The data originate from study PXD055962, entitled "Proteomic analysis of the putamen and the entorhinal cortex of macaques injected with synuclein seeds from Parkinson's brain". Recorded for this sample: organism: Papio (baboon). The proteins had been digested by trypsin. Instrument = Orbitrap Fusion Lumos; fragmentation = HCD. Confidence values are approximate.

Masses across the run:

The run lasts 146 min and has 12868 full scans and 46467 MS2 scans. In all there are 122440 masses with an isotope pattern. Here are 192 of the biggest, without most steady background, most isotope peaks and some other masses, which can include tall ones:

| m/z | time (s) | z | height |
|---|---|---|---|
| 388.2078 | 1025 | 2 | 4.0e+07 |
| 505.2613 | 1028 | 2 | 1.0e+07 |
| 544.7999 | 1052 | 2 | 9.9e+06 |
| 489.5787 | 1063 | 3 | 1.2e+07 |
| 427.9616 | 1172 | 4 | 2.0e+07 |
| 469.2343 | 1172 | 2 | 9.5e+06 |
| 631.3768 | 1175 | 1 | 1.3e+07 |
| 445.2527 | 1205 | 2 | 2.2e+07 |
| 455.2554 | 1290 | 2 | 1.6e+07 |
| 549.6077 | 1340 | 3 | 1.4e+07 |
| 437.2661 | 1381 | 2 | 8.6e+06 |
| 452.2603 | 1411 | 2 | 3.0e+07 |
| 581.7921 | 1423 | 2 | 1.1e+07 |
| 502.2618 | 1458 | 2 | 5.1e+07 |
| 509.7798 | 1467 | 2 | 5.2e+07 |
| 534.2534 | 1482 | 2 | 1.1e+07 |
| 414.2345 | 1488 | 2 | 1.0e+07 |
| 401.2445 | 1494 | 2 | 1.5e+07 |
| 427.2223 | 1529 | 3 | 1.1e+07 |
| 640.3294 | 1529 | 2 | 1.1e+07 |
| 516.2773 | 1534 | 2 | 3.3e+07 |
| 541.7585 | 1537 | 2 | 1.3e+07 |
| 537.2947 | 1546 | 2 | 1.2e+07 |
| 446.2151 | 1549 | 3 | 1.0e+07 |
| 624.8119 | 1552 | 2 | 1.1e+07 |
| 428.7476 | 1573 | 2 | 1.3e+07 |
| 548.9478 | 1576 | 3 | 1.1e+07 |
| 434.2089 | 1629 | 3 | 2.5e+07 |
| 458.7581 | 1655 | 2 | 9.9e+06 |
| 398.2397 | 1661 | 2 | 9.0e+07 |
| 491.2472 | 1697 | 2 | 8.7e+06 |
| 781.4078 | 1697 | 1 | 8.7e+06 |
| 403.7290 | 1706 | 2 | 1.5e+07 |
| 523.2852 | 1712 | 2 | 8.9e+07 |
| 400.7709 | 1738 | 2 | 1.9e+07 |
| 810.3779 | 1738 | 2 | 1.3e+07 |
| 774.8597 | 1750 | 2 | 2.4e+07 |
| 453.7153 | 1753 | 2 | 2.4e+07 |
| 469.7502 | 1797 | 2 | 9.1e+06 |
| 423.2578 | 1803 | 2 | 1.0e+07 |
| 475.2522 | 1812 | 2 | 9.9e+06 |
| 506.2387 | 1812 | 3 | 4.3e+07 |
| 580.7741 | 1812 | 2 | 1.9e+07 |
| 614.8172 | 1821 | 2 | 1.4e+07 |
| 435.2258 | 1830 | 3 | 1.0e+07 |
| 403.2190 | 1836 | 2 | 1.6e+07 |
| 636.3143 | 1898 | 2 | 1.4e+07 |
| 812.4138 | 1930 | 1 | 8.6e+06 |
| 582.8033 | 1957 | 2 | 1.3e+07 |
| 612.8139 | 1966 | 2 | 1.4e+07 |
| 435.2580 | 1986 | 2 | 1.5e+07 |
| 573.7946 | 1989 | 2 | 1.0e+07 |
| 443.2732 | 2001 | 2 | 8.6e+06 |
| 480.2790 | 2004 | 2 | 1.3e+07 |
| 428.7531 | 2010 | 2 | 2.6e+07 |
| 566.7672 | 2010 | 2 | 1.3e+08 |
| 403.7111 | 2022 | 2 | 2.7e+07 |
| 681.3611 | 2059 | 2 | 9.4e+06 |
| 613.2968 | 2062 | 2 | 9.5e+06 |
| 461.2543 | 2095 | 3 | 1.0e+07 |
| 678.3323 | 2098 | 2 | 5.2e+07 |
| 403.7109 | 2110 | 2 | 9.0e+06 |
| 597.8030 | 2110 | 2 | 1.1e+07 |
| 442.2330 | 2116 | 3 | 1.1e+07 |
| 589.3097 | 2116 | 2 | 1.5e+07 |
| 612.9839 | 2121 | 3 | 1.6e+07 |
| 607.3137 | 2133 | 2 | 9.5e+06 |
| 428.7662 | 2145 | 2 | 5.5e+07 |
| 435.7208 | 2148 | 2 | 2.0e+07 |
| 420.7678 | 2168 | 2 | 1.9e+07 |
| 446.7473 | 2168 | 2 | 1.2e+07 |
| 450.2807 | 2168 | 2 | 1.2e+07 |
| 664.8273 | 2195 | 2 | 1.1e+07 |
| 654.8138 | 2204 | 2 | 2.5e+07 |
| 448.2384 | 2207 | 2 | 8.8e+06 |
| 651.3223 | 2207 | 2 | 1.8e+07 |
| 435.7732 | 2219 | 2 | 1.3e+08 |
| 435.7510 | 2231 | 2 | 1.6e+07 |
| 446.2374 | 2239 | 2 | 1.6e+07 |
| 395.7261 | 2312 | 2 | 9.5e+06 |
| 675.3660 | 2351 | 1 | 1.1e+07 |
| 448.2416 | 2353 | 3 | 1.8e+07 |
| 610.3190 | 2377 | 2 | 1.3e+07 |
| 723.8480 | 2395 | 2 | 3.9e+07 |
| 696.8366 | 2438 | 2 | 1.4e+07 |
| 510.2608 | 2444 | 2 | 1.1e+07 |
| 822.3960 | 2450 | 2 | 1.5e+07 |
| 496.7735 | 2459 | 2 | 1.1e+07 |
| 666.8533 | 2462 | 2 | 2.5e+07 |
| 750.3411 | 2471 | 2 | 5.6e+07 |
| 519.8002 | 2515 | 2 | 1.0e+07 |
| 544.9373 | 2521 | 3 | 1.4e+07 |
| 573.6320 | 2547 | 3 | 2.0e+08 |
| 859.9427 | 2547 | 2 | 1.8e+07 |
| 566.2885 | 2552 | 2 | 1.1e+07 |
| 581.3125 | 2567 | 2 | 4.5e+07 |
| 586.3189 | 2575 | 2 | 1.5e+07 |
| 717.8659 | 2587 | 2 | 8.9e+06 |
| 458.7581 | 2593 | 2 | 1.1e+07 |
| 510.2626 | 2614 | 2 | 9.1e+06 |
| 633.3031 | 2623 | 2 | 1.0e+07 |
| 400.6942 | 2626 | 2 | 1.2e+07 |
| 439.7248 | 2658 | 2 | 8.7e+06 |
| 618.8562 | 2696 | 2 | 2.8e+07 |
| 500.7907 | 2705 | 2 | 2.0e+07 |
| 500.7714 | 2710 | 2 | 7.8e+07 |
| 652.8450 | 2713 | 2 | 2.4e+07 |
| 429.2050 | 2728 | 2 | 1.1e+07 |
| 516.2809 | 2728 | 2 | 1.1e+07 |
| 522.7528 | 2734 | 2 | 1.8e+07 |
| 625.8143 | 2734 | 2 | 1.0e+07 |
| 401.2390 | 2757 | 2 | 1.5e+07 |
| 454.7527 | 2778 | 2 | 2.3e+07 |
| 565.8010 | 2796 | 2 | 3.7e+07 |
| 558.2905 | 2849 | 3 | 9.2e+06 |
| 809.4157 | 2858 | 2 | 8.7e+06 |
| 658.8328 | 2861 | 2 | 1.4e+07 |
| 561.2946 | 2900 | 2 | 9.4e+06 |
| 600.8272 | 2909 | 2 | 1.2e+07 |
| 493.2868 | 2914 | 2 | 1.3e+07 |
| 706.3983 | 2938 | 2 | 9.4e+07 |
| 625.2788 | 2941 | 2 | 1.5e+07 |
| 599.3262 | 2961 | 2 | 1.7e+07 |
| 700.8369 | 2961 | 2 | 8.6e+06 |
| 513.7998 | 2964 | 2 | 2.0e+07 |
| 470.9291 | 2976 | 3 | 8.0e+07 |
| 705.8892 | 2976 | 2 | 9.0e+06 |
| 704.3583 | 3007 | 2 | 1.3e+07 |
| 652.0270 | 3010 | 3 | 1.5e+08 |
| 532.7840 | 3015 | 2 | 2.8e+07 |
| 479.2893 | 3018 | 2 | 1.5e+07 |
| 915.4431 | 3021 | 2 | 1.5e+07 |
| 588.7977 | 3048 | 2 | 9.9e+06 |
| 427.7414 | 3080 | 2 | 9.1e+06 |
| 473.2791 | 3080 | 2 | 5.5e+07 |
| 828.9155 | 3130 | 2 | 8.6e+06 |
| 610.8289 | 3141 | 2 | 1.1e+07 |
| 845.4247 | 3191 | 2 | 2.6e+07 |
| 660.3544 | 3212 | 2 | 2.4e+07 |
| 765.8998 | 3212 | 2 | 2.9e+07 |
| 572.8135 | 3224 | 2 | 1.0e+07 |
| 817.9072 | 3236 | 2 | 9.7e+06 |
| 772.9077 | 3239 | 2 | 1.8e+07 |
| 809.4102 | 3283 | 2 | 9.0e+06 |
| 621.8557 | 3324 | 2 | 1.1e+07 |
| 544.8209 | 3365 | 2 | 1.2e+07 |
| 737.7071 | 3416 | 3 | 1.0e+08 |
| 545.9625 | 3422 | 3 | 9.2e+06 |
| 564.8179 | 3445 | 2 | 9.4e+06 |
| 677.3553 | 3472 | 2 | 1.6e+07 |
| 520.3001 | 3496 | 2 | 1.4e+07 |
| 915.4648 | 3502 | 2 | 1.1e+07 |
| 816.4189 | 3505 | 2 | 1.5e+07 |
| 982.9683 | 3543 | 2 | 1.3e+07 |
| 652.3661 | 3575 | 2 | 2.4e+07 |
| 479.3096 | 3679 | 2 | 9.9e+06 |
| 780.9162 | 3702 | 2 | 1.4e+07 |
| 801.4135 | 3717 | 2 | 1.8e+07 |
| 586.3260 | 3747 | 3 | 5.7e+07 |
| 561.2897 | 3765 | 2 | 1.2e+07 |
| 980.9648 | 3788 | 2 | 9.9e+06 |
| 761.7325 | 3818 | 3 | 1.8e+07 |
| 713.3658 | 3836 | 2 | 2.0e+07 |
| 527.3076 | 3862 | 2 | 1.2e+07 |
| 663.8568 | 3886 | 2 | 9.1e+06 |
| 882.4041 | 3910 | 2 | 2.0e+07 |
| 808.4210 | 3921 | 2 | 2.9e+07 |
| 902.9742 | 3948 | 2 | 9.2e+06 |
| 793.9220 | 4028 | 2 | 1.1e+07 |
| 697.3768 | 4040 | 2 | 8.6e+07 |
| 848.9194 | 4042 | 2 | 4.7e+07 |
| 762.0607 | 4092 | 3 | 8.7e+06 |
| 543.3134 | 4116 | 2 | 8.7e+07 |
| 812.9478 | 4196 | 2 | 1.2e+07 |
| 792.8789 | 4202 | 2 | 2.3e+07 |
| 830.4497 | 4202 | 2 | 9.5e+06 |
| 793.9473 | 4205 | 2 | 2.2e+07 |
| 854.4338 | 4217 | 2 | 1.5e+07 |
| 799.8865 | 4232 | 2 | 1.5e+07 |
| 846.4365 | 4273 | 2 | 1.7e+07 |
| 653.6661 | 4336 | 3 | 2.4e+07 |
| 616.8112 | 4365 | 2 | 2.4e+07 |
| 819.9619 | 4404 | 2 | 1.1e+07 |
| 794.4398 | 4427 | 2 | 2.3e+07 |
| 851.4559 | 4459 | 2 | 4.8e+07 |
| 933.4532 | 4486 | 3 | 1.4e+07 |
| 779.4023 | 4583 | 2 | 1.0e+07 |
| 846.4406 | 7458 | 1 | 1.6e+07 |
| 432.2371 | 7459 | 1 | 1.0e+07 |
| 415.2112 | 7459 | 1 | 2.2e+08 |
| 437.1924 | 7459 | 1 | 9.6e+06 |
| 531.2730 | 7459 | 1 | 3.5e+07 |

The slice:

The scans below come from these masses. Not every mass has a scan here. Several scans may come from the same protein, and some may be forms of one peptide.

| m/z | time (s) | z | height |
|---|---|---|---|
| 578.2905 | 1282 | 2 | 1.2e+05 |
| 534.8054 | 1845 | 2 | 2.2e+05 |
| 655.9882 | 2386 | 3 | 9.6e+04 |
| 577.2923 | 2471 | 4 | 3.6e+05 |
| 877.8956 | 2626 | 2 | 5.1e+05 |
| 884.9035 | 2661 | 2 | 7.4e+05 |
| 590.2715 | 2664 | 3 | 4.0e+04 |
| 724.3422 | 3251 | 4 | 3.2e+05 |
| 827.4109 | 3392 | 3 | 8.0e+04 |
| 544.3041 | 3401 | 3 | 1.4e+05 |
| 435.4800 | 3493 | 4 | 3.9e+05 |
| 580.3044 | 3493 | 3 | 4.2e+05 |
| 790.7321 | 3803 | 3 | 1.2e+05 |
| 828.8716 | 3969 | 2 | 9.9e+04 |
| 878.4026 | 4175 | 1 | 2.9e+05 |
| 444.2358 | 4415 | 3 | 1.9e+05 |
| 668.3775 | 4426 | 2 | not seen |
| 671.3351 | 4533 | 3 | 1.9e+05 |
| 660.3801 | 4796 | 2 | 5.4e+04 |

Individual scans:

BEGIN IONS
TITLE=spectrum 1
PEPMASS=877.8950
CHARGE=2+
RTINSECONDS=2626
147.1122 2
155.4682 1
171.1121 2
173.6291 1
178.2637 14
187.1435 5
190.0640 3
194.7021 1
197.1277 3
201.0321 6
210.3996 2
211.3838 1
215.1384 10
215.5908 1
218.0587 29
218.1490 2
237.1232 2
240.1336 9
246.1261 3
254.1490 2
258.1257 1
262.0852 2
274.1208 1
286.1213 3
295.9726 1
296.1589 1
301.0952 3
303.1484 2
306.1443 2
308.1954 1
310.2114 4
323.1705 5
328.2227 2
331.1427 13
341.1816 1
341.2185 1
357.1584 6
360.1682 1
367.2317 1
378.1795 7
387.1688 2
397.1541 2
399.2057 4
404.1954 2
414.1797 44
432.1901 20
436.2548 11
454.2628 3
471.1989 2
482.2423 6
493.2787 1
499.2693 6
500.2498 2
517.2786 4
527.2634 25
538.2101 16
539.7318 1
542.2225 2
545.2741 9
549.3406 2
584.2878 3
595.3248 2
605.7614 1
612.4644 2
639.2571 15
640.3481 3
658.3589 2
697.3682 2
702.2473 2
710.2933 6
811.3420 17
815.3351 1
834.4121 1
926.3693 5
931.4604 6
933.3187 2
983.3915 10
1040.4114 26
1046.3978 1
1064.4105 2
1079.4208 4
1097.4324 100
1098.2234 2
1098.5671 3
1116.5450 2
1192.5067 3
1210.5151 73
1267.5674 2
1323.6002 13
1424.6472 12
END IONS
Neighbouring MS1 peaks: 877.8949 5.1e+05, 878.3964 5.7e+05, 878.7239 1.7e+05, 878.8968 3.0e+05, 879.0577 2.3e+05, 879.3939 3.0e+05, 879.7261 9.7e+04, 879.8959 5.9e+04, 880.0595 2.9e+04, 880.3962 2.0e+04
ID: GC[Carbamidomethyl]ITIIGGGDTATC[Carbamidomethyl]C[Carbamidomethyl]AK (very high, 99%)
Source protein: Phosphoglycerate kinase (A0A2I3MH89, Papio anubis)
Peak labels:
y1+ 147.1122
y2+ 218.1490
y3+ 378.1795
y4+ 538.2101
y5+ 639.2571
y6+ 710.2933
y7+ 811.3420
y8+ 926.3693
y9+ 983.3915
y10+ 1040.4114
y11+ 1097.4324
y12+ 1210.5151
y12++ 605.7614
y13+ 1323.6002
y14+ 1424.6472
b2+ 218.0587
b3+ 331.1427
b4+ 432.1901
b5+ 545.2741
b6+ 658.3589
y3-H2O+ 360.1682
y11-H2O+ 1079.4208
y12-H2O+ 1192.5067
b4-H2O+ 414.1797
b5-H2O+ 527.2634
b6-H2O+ 640.3481
b7-H2O+ 697.3682
a2+ 190.0640
a3+ 303.1484
a4+ 404.1954
a5+ 517.2786
IG internal 171.1121
IT-CO internal 187.1435
IT-H2O internal 197.1277
IT internal 215.1384
C[Carbamidomethyl]I-CO internal 246.1261
TC[Carbamidomethyl] internal 262.0852
C[Carbamidomethyl]I internal 274.1208
ITI-H2O internal 310.2114
ITI internal 328.2227
IIGG internal 341.2185

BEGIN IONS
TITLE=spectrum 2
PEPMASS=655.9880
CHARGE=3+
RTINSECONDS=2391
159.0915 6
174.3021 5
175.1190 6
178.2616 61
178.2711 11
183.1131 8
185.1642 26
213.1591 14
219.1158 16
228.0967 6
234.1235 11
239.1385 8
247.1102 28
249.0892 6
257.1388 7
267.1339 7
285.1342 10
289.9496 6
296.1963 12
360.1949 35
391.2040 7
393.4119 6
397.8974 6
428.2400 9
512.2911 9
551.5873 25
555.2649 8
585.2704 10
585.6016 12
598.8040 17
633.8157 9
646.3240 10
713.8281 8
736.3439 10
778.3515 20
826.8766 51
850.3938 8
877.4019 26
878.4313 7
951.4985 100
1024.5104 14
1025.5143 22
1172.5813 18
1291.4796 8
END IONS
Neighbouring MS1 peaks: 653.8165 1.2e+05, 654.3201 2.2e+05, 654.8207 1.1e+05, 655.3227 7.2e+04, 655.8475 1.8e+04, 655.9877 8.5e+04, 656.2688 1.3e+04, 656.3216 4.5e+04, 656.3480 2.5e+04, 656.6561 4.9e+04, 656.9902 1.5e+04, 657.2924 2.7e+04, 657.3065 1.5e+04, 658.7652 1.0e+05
ID: LVTPEDDEPDELRPGQR (very high, 99%)
Source protein: Protein VAC14 homolog (VAC14, A0A2I3MIB6, Papio anubis)
Peak labels:
y1+ 175.1190
y3+ 360.1949
y7++ 428.2400
y10++ 598.8040
y12++ 713.8281
y13++ 778.3515
y14++ 826.8766
y14+++ 551.5873
y15++ 877.4019
y15+++ 585.2704
b2+ 213.1591
b3-H2O+ 296.1963
a2+ 185.1642
y15+++ isotope 585.6016

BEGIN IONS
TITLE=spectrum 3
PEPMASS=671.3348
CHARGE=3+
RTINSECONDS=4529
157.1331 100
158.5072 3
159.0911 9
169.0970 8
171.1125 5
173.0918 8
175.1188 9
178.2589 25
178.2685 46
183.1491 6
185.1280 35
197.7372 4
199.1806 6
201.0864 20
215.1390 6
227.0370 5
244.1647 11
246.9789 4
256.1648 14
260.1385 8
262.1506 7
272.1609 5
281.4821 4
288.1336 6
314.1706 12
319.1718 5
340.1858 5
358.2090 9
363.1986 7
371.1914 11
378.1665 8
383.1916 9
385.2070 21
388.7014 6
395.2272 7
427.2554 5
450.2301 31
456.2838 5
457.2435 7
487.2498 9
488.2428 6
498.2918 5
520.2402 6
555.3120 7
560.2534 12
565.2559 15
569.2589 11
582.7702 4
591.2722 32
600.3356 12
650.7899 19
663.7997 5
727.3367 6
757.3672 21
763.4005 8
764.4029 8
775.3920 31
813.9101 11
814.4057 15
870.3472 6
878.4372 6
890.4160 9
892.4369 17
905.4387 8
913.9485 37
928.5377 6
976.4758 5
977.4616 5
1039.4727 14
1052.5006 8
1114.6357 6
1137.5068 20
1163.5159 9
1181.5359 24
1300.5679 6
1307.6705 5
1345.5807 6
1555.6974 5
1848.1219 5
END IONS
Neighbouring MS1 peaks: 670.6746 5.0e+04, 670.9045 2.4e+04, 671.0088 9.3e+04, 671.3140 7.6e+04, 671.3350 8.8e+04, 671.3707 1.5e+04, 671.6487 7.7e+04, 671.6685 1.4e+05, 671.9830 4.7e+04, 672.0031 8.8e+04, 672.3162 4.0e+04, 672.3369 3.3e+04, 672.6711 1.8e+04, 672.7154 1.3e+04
ID: IGSGYSGTVRGHIYNSTSR (high, 90%)
Source protein: E3 ubiquitin-protein ligase MYCBP2 (MYCBP2, A0A096MQI6, Papio anubis)
Peak labels:
y1+ 175.1188
y2+ 262.1506
y3+ 363.1986
y4+ 450.2301
y6+ 727.3367
b2+ 171.1125
b6+ 565.2559
Apparently also in the isolation window: GITWGEDTLM[Oxidation]EYLENPK, 3+, precursor 671.31. Ions: y2+ 244.1647, b3+ 272.1609, y3+ 358.2090, y4+ 487.2498, y5+ 600.3356, y6+ 763.4005, y7+ 892.4369, y8+ 1039.4727

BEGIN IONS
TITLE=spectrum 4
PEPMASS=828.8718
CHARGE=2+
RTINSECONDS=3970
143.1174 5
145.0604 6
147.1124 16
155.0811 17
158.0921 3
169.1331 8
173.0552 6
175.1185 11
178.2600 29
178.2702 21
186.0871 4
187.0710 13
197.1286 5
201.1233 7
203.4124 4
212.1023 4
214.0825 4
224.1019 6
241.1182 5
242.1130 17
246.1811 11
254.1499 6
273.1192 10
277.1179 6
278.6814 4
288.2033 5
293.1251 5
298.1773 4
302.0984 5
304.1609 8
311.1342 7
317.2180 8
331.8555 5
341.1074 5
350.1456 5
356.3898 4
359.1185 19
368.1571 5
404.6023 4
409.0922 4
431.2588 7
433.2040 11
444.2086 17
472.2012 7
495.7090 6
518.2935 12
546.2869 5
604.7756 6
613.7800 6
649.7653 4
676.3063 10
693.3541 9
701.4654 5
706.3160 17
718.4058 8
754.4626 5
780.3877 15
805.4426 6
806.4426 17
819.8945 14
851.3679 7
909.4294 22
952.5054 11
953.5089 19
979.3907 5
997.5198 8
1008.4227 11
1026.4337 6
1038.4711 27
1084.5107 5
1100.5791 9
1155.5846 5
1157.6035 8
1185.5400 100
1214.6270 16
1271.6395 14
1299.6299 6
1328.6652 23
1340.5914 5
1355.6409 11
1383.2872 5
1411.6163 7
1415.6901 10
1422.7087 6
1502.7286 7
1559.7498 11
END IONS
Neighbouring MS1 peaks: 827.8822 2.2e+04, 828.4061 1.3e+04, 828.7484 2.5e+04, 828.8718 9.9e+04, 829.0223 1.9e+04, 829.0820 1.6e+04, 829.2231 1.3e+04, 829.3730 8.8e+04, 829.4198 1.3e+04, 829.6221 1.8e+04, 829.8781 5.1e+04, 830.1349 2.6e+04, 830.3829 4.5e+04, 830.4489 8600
ID: GDEGIFEESFIEER (very high, 99%)
Source protein: Sorting nexin 12 (SNX12, A0A096NPU5, Papio anubis)
Peak labels:
y1+ 175.1185
y2+ 304.1609
y3+ 433.2040
y4+ 546.2869
y5+ 693.3541
y6+ 780.3877
y7+ 909.4294
y8+ 1038.4711
y9+ 1185.5400
y11+ 1355.6409
b2+ 173.0552
b3+ 302.0984
b4+ 359.1185
b5+ 472.2012
y1-NH3+ 158.0921
b4-H2O+ 341.1074
a2+ 145.0604
a5+ 444.2086

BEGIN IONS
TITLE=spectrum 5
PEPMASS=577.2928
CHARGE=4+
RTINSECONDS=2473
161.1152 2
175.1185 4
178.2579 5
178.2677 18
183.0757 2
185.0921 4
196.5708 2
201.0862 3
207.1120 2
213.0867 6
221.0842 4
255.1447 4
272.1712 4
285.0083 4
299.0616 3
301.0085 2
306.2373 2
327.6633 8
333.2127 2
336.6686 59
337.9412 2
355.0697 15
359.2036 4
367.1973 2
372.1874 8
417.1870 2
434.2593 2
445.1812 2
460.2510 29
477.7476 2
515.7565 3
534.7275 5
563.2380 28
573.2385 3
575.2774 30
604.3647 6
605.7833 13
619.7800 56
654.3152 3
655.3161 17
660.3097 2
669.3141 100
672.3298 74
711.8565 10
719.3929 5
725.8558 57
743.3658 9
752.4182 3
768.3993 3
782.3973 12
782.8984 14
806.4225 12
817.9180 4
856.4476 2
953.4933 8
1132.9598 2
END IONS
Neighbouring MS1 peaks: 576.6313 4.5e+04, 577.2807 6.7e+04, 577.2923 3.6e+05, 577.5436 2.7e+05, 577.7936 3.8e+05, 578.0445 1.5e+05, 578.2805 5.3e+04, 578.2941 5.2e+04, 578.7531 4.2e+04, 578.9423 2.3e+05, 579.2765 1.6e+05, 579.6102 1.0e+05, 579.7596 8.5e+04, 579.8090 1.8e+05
ID: none found

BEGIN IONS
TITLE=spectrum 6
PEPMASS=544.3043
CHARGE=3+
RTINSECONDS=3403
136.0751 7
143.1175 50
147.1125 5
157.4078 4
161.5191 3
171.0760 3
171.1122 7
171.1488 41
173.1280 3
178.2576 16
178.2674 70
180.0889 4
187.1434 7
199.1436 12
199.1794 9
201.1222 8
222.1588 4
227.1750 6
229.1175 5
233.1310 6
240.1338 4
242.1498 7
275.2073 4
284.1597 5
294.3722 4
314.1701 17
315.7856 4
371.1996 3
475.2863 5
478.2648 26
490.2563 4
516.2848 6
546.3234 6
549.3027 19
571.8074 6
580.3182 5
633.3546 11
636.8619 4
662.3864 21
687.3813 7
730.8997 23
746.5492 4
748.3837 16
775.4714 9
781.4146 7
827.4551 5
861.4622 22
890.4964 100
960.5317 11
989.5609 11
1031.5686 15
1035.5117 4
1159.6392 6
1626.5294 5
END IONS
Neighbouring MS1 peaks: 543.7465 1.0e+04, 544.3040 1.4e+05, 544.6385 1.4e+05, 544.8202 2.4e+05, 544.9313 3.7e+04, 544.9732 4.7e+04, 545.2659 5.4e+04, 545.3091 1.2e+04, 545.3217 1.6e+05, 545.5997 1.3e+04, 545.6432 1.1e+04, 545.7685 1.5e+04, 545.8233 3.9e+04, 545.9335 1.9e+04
ID: GLSTLQAVLDSAAEKK (very high, 99%)
Source protein: Glutamate receptor (GRIA2, A0A2I3LN27, Papio anubis)
Peak labels:
y1+ 147.1125
y2+ 275.2073
y4+ 475.2863
y5+ 546.3234
y6+ 633.3546
y7+ 748.3837
y8+ 861.4622
y9+ 960.5317
y10+ 1031.5686
y10++ 516.2848
y11+ 1159.6392
y11++ 580.3182
y12++ 636.8619
y13++ 687.3813
y14++ 730.8997
b2+ 171.1122
y11-NH3++ 571.8074
b3-H2O+ 240.1338
a2+ 143.1175
Apparently also in the isolation window: VVDLLAPYAK, 2+, precursor 544.82. Ions: b2+ 199.1436, b3+ 314.1701, y4+ 478.2648, y5+ 549.3027, y6+ 662.3864, y7+ 775.4714, y8+ 890.4964, y9+ 989.5609

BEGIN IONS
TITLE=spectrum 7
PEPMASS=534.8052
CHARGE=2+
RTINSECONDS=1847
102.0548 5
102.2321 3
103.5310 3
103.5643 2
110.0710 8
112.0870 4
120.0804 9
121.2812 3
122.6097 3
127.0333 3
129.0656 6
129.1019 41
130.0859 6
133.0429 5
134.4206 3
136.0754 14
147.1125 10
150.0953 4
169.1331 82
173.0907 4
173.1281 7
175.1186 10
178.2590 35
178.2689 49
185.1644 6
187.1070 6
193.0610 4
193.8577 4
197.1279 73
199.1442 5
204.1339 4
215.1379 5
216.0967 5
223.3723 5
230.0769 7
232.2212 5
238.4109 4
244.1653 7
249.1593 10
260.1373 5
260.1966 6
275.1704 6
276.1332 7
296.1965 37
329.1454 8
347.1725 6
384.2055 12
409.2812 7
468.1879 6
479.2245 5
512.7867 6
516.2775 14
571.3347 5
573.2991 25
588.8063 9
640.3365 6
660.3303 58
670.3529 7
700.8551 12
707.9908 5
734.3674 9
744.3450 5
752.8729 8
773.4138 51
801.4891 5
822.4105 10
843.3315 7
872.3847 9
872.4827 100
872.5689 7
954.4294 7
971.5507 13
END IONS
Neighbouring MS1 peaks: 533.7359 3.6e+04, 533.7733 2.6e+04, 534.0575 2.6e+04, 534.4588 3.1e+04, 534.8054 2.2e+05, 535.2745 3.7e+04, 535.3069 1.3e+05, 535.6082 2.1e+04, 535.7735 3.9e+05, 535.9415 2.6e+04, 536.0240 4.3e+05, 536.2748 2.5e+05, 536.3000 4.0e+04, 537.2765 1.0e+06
ID: PVVLSGPSGAGK (very high, 99%)
Source protein: Guanylate kinase (A0A096MP41, Papio anubis)
Peak labels:
y1+ 147.1125
y2+ 204.1339
y3+ 275.1704
y6+ 516.2775
y7+ 573.2991
y8+ 660.3303
y9+ 773.4138
y10+ 872.4827
y11+ 971.5507
b2+ 197.1279
b3+ 296.1965
b4+ 409.2812
y1-H2O+ 129.1019
y1-NH3+ 130.0859
y2-NH3+ 187.1070
a2+ 169.1331
GA internal 129.0656
VV internal 199.1442
SGA internal 216.0967
SGPS internal 329.1454

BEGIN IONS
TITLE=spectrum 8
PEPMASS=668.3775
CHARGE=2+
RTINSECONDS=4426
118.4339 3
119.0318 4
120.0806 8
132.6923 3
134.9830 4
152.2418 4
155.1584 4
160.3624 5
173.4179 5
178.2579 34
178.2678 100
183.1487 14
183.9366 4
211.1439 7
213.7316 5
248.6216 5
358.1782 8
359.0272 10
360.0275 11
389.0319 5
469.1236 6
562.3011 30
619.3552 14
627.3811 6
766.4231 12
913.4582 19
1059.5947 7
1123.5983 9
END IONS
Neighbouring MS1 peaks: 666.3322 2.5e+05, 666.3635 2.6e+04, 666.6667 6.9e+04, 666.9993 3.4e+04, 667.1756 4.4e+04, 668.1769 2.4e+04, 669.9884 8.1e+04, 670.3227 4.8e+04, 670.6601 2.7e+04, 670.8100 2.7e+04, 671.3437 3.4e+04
ID: VLPIM[Oxidation]FPALYR (high, 90%)
Source protein: Serine/threonine-protein phosphatase 2A 56 kDa regulatory subunit (PPP2R5D, A0A2I3NBH7, Papio anubis)
Peak labels:
y5+ 619.3552
y6+ 766.4231
y7+ 913.4582
y9+ 1123.5983
y9++ 562.3011
y9-CH4SO+ 1059.5947
PIM[Oxidation] internal 358.1782
imm(F) 120.0806

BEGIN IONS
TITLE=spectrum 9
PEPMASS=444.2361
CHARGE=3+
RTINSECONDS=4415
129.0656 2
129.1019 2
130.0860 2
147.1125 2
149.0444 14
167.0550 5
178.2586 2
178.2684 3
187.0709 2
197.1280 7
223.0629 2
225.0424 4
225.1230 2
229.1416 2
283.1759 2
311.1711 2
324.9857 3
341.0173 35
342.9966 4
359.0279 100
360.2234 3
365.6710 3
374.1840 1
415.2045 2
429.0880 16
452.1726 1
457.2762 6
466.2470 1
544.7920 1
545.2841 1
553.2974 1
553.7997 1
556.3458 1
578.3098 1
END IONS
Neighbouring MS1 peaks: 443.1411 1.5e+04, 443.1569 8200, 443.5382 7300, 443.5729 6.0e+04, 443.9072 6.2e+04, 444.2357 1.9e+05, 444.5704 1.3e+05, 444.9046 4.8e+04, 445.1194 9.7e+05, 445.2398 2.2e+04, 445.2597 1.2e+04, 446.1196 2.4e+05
ID: KAKEQAAQEAEK (low, 60%) or QLESVRAEAAEK (very low, 5%)
The fragments do not clearly separate these candidates.
Source protein: Homeobox domain-containing protein (A0A096MXX1, Papio anubis), if the peptide is right
Peak labels under the best match:
y1+ 147.1125
b4+ 457.2762
b4++ 229.1416
y1-H2O+ 129.1019
y1-NH3+ 130.0860

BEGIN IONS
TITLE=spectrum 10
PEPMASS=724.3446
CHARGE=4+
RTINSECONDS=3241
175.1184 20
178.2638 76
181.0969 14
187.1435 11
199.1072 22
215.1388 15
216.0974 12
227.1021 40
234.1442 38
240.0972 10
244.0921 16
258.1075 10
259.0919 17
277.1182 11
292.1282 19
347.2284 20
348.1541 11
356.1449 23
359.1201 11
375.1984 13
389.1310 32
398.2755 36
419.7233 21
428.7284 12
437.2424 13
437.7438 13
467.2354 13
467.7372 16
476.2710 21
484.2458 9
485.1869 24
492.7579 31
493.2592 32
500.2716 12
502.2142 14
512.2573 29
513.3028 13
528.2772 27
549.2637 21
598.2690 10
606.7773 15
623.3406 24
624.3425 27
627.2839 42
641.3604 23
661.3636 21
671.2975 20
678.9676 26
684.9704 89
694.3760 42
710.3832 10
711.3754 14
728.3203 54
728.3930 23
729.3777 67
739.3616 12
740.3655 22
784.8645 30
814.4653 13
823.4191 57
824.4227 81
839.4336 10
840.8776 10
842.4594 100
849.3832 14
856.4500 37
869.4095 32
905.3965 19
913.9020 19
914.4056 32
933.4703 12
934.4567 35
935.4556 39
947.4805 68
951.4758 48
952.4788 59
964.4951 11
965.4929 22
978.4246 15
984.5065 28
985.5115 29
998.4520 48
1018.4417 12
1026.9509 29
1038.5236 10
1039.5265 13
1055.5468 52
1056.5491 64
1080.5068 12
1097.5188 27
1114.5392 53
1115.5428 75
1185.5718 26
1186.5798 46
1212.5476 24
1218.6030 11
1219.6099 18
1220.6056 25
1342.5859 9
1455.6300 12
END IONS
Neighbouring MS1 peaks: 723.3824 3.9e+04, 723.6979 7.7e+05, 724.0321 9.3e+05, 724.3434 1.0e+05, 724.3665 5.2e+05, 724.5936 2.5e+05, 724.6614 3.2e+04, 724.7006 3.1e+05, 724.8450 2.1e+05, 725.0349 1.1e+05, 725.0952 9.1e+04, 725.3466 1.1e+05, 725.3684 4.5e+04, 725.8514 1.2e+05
ID: LTQKEEIPEEELNEDVEEIDHAER (very high, 99%)
Source protein: Calcium-transporting ATPase (ATP2B2, A0A2I3LLL0, Papio anubis)
Peak labels:
y1+ 175.1184
y3+ 375.1984
y4+ 512.2573
y5+ 627.2839
y6+ 740.3655
y7+ 869.4095
y8+ 998.4520
y9+ 1097.5188
y9++ 549.2637
y10+ 1212.5476
y10++ 606.7773
y11++ 671.2975
y12+ 1455.6300
y12++ 728.3203
y13++ 784.8645
y14++ 849.3832
y15++ 913.9020
y16++ 978.4246
y17++ 1026.9509
y17+++ 684.9704
b2+ 215.1388
b6+ 729.3777
b7+ 842.4594
y10-NH3++ 598.2690
y14-NH3++ 840.8776
y15-NH3++ 905.3965
y17-NH3++ 1018.4417
a2+ 187.1435
a7+ 814.4653
PEE internal 356.1449
NED internal 359.1201
PEEE internal 485.1869
KEEI internal 500.2716
y15++ isotope 914.4056

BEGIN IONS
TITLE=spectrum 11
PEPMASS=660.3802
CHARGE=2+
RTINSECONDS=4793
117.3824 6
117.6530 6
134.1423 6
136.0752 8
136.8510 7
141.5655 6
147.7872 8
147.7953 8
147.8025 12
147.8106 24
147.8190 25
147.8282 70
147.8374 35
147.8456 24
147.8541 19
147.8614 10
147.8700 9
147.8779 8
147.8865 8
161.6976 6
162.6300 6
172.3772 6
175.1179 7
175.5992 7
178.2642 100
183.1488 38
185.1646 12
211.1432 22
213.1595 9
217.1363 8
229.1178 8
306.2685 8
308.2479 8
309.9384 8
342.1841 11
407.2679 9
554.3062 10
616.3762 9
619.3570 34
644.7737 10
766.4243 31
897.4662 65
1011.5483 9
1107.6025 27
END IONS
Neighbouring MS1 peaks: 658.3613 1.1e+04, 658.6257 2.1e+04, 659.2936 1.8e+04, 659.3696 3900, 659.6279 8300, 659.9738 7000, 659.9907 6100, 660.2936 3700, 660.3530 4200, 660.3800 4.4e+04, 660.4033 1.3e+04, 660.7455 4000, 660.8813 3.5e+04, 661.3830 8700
Against scan 8, the neutral mass is about 15.99 Da lighter. Recurring here: scan 8's y5+ and y6+. Moved by the same mass, divided by the ion's charge: scan 8's y7+ to 897.4662, y9+ to 1107.6025, y9++ to 554.3062.
ID: VLPIMFPALYR (very high, 99%)
Source protein: Serine/threonine-protein phosphatase 2A 56 kDa regulatory subunit (PPP2R5D, A0A2I3NBH7, Papio anubis)
Peak labels:
y1+ 175.1179
y5+ 619.3570
y6+ 766.4243
y7+ 897.4662
y9+ 1107.6025
y9++ 554.3062
b2+ 213.1595
a2+ 185.1646
PIM internal 342.1841
imm(Y) 136.0752

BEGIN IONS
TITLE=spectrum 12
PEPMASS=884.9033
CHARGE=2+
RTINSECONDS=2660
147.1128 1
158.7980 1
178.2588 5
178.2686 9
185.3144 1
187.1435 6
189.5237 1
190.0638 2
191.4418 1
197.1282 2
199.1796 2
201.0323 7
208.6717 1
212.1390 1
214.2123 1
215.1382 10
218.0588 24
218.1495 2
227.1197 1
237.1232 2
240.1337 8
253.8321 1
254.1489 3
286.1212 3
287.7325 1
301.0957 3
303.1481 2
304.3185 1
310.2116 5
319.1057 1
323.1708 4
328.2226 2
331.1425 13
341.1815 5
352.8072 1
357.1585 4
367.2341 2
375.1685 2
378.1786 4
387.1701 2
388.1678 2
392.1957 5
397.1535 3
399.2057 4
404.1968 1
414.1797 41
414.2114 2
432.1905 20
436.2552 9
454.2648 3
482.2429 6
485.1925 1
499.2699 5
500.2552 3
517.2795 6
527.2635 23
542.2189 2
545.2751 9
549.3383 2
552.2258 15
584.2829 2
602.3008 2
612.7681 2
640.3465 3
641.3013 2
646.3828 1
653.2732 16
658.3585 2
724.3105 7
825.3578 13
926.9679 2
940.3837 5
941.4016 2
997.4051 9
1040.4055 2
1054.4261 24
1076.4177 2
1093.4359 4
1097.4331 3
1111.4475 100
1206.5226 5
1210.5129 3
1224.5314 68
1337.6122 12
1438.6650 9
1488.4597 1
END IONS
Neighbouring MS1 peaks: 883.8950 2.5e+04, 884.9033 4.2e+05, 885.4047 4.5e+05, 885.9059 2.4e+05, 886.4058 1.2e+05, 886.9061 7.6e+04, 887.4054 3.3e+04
Compared with scan 1, this peptide measures about 14.02 Da heavier. The peaks in common include scan 1's b2+, b3+, b4+, b5+, b6+, y1+ and y2+. Shifted by that mass: that scan's y3+ to 392.1957, y4+ to 552.2258, y5+ to 653.2732, y6+ to 724.3105, y7+ to 825.3578.
ID: GC[Carbamidomethyl]ITIIGGGDTATC[Carbamidomethyl]C[Propionamide]AK (high, 90%)
Source protein: Phosphoglycerate kinase (A0A2I3MH89, Papio anubis)
Peak labels:
y1+ 147.1128
y2+ 218.1495
y3+ 392.1957
y4+ 552.2258
y5+ 653.2732
y6+ 724.3105
y7+ 825.3578
y8+ 940.3837
y9+ 997.4051
y10+ 1054.4261
y11+ 1111.4475
y12+ 1224.5314
y12++ 612.7681
y13+ 1337.6122
y14+ 1438.6650
b2+ 218.0588
b3+ 331.1425
b4+ 432.1905
b5+ 545.2751
b6+ 658.3585
y3-NH3+ 375.1685
y11-H2O+ 1093.4359
y12-H2O+ 1206.5226
b4-H2O+ 414.1797
b5-H2O+ 527.2635
b6-H2O+ 640.3465
a2+ 190.0638
a3+ 303.1481
a4+ 404.1968
a5+ 517.2795
IT-CO internal 187.1435
IT-H2O internal 197.1282
IT internal 215.1382
ITI-H2O internal 310.2116
ITI internal 328.2226

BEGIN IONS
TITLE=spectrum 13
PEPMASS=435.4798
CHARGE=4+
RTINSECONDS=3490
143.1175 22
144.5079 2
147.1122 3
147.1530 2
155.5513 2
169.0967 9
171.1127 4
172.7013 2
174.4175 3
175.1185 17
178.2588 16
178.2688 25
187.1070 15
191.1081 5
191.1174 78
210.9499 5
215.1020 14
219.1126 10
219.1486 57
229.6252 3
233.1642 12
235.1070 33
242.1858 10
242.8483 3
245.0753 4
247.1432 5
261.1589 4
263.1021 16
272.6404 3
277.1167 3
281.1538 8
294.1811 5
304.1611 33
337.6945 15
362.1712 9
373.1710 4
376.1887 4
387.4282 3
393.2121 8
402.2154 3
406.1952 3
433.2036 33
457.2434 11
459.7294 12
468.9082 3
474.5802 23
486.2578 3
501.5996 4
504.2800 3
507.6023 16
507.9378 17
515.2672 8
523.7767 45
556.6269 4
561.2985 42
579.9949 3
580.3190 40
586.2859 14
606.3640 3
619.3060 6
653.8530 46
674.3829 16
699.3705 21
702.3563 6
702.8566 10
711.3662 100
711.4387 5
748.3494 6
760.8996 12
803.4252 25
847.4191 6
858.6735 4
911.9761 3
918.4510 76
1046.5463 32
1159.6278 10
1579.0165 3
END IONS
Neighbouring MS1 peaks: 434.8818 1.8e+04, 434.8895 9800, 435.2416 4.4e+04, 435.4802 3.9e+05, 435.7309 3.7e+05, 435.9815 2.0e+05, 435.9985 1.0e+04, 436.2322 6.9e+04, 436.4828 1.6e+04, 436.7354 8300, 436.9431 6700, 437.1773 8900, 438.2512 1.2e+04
ID: AFVDFLKDEIKEER (very high, 99%)
Source protein: Complement component 1 Q subcomponent-binding protein, mitochondrial (C1QBP, A0A2I3MR67, Papio anubis)
Peak labels:
y1+ 175.1185
y2+ 304.1611
y4+ 561.2985
y4++ 281.1538
y5+ 674.3829
y5++ 337.6945
y6+ 803.4252
y6++ 402.2154
y7+ 918.4510
y7++ 459.7294
y8+ 1046.5463
y8++ 523.7767
y9+ 1159.6278
y9++ 580.3190
y11++ 711.3662
y11+++ 474.5802
y12++ 760.8996
y12+++ 507.6023
y13+++ 556.6269
b2+ 219.1126
b4+ 433.2036
b11++ 653.8530
y4-NH3++ 272.6404
y6-H2O++ 393.2121
y8-NH3++ 515.2672
y11-H2O++ 702.3563
y11-NH3++ 702.8566
a2+ 191.1174
VD-CO internal 187.1070
VD internal 215.1020
FV-CO internal 219.1486
FL-CO internal 233.1642
DF-CO internal 235.1070
LK internal 242.1858
DE internal 245.0753
FV internal 247.1432
FL internal 261.1589
DF internal 263.1021
FVD internal 362.1712
KDE internal 373.1710
DFL internal 376.1887
LKDE internal 486.2578
DFLK internal 504.2800
y12+++ isotope 507.9378

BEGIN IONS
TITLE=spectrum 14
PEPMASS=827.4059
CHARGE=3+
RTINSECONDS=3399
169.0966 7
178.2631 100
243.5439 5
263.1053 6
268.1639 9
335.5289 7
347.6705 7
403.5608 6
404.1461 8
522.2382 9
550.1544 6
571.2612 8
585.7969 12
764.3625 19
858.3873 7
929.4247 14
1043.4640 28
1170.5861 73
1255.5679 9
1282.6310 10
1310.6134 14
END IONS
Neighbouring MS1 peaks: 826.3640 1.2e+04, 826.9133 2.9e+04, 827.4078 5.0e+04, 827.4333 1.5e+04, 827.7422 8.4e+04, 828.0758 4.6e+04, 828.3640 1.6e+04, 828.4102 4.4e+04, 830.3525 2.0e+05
ID: RGNAGDC[Propionamide]LANPAVPWGQGVEIER (low, 40%)
Source protein: Glutamate receptor (GRIA2, A0A2I3LN27, Papio anubis), if the peptide is right
Peak labels:
y10+ 1170.5861
y10++ 585.7969
b6+ 571.2612
b8+ 858.3873
b9+ 929.4247
b10+ 1043.4640
b10++ 522.2382
b13+ 1310.6134
a13+ 1282.6310
PA internal 169.0966
PAV internal 268.1639

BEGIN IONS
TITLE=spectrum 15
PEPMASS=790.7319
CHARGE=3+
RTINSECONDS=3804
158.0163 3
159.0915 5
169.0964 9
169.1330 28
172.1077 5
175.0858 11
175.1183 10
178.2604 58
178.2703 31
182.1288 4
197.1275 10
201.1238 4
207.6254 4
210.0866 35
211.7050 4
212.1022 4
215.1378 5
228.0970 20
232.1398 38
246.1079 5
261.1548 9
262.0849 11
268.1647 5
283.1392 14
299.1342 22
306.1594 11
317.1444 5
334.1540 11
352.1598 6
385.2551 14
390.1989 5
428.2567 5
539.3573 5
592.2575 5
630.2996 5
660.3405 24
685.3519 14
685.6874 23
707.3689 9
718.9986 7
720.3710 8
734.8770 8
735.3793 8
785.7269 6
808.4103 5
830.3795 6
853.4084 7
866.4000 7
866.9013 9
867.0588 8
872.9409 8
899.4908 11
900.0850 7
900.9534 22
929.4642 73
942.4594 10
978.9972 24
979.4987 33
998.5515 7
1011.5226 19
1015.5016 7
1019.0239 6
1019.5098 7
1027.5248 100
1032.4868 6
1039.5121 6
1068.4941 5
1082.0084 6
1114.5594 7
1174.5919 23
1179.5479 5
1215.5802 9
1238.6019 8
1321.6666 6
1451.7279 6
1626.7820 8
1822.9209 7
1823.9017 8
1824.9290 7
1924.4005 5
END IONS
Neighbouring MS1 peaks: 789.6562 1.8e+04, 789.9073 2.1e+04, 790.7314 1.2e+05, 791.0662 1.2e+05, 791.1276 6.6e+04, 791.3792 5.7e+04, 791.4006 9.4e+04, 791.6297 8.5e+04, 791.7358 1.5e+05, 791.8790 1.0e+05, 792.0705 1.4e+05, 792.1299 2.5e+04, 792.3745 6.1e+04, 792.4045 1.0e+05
ID: GSTAPVGGGAFPTIIEREPWDGR (high, 90%)
Source protein: Protein disulfide-isomerase A6 (PDIA6, A0A2I3M1I7, Papio anubis)
Peak labels:
y1+ 175.1183
y2+ 232.1398
y5+ 630.2996
y12++ 734.8770
y13++ 808.4103
y16++ 900.9534
y17++ 929.4642
y18++ 978.9972
y19++ 1027.5248
b3+ 246.1079
b4+ 317.1444
y12-NH3+ 1451.7279
b3-H2O+ 228.0970
b4-H2O+ 299.1342
APV internal 268.1647
imm(W) 159.0915
y12++ isotope 735.3793
y18++ isotope 979.4987

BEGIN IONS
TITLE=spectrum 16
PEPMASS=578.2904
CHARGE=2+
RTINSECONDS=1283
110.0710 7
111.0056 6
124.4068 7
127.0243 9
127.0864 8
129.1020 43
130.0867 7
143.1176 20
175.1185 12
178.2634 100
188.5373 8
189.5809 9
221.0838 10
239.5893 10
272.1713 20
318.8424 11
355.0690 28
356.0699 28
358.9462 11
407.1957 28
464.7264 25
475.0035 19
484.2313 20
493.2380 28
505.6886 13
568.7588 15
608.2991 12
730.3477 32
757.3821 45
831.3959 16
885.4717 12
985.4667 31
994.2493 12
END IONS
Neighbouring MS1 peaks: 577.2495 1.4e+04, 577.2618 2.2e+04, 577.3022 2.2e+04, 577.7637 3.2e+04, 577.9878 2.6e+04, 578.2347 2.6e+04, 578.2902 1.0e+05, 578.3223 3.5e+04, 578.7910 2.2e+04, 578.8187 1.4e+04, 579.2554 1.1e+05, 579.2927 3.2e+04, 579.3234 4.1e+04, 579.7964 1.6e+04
ID: AVGPTGGGGETPR (very high, 99%)
Source protein: Transmembrane protein 245 (TMEM245, A0A2I3M9Q7, Papio anubis)
Peak labels:
y1+ 175.1185
y2+ 272.1713
y8+ 730.3477
y9+ 831.3959
y10++ 464.7264
y11+ 985.4667
y11++ 493.2380
y9-H2O++ 407.1957
y11-H2O++ 484.2313
a2+ 143.1176

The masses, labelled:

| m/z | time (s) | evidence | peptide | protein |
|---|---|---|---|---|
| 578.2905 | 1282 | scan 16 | AVGPTGGGGETPR | TMEM245 |
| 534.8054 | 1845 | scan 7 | PVVLSGPSGAGK | Guanylate kinase (A0A096MP41) |
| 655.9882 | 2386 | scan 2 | LVTPEDDEPDELRPGQR | VAC14 |
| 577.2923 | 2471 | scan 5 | not assigned | - |
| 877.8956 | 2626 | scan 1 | GC[Carbamidomethyl]ITIIGGGDTATC[Carbamidomethyl]C[Carbamidomethyl]AK | Phosphoglycerate kinase (A0A2I3MH89) |
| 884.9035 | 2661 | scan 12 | GC[Carbamidomethyl]ITIIGGGDTATC[Carbamidomethyl]C[Propionamide]AK | Phosphoglycerate kinase (A0A2I3MH89) |
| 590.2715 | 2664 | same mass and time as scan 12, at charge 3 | GC[Carbamidomethyl]ITIIGGGDTATC[Carbamidomethyl]C[Propionamide]AK | Phosphoglycerate kinase (A0A2I3MH89) |
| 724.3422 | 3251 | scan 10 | LTQKEEIPEEELNEDVEEIDHAER | ATP2B2 |
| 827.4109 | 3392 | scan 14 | RGNAGDC[Propionamide]LANPAVPWGQGVEIER (only a guess) | GRIA2, if the peptide is right |
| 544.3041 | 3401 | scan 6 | GLSTLQAVLDSAAEKK | GRIA2 |
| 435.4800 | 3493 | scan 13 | AFVDFLKDEIKEER | C1QBP |
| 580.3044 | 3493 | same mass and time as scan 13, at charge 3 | AFVDFLKDEIKEER | C1QBP |
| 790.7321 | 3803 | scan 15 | GSTAPVGGGAFPTIIEREPWDGR | PDIA6 |
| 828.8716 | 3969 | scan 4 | GDEGIFEESFIEER | SNX12 |
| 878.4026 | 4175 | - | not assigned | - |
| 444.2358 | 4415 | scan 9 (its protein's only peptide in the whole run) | KAKEQAAQEAEK (uncertain) | Homeobox domain-containing protein (A0A096MXX1), if the peptide is right (rests on one peptide) |
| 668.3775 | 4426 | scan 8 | VLPIM[Oxidation]FPALYR | PPP2R5D |
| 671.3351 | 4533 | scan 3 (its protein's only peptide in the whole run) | IGSGYSGTVRGHIYNSTSR | MYCBP2 (rests on one peptide) |
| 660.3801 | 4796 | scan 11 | VLPIMFPALYR | PPP2R5D |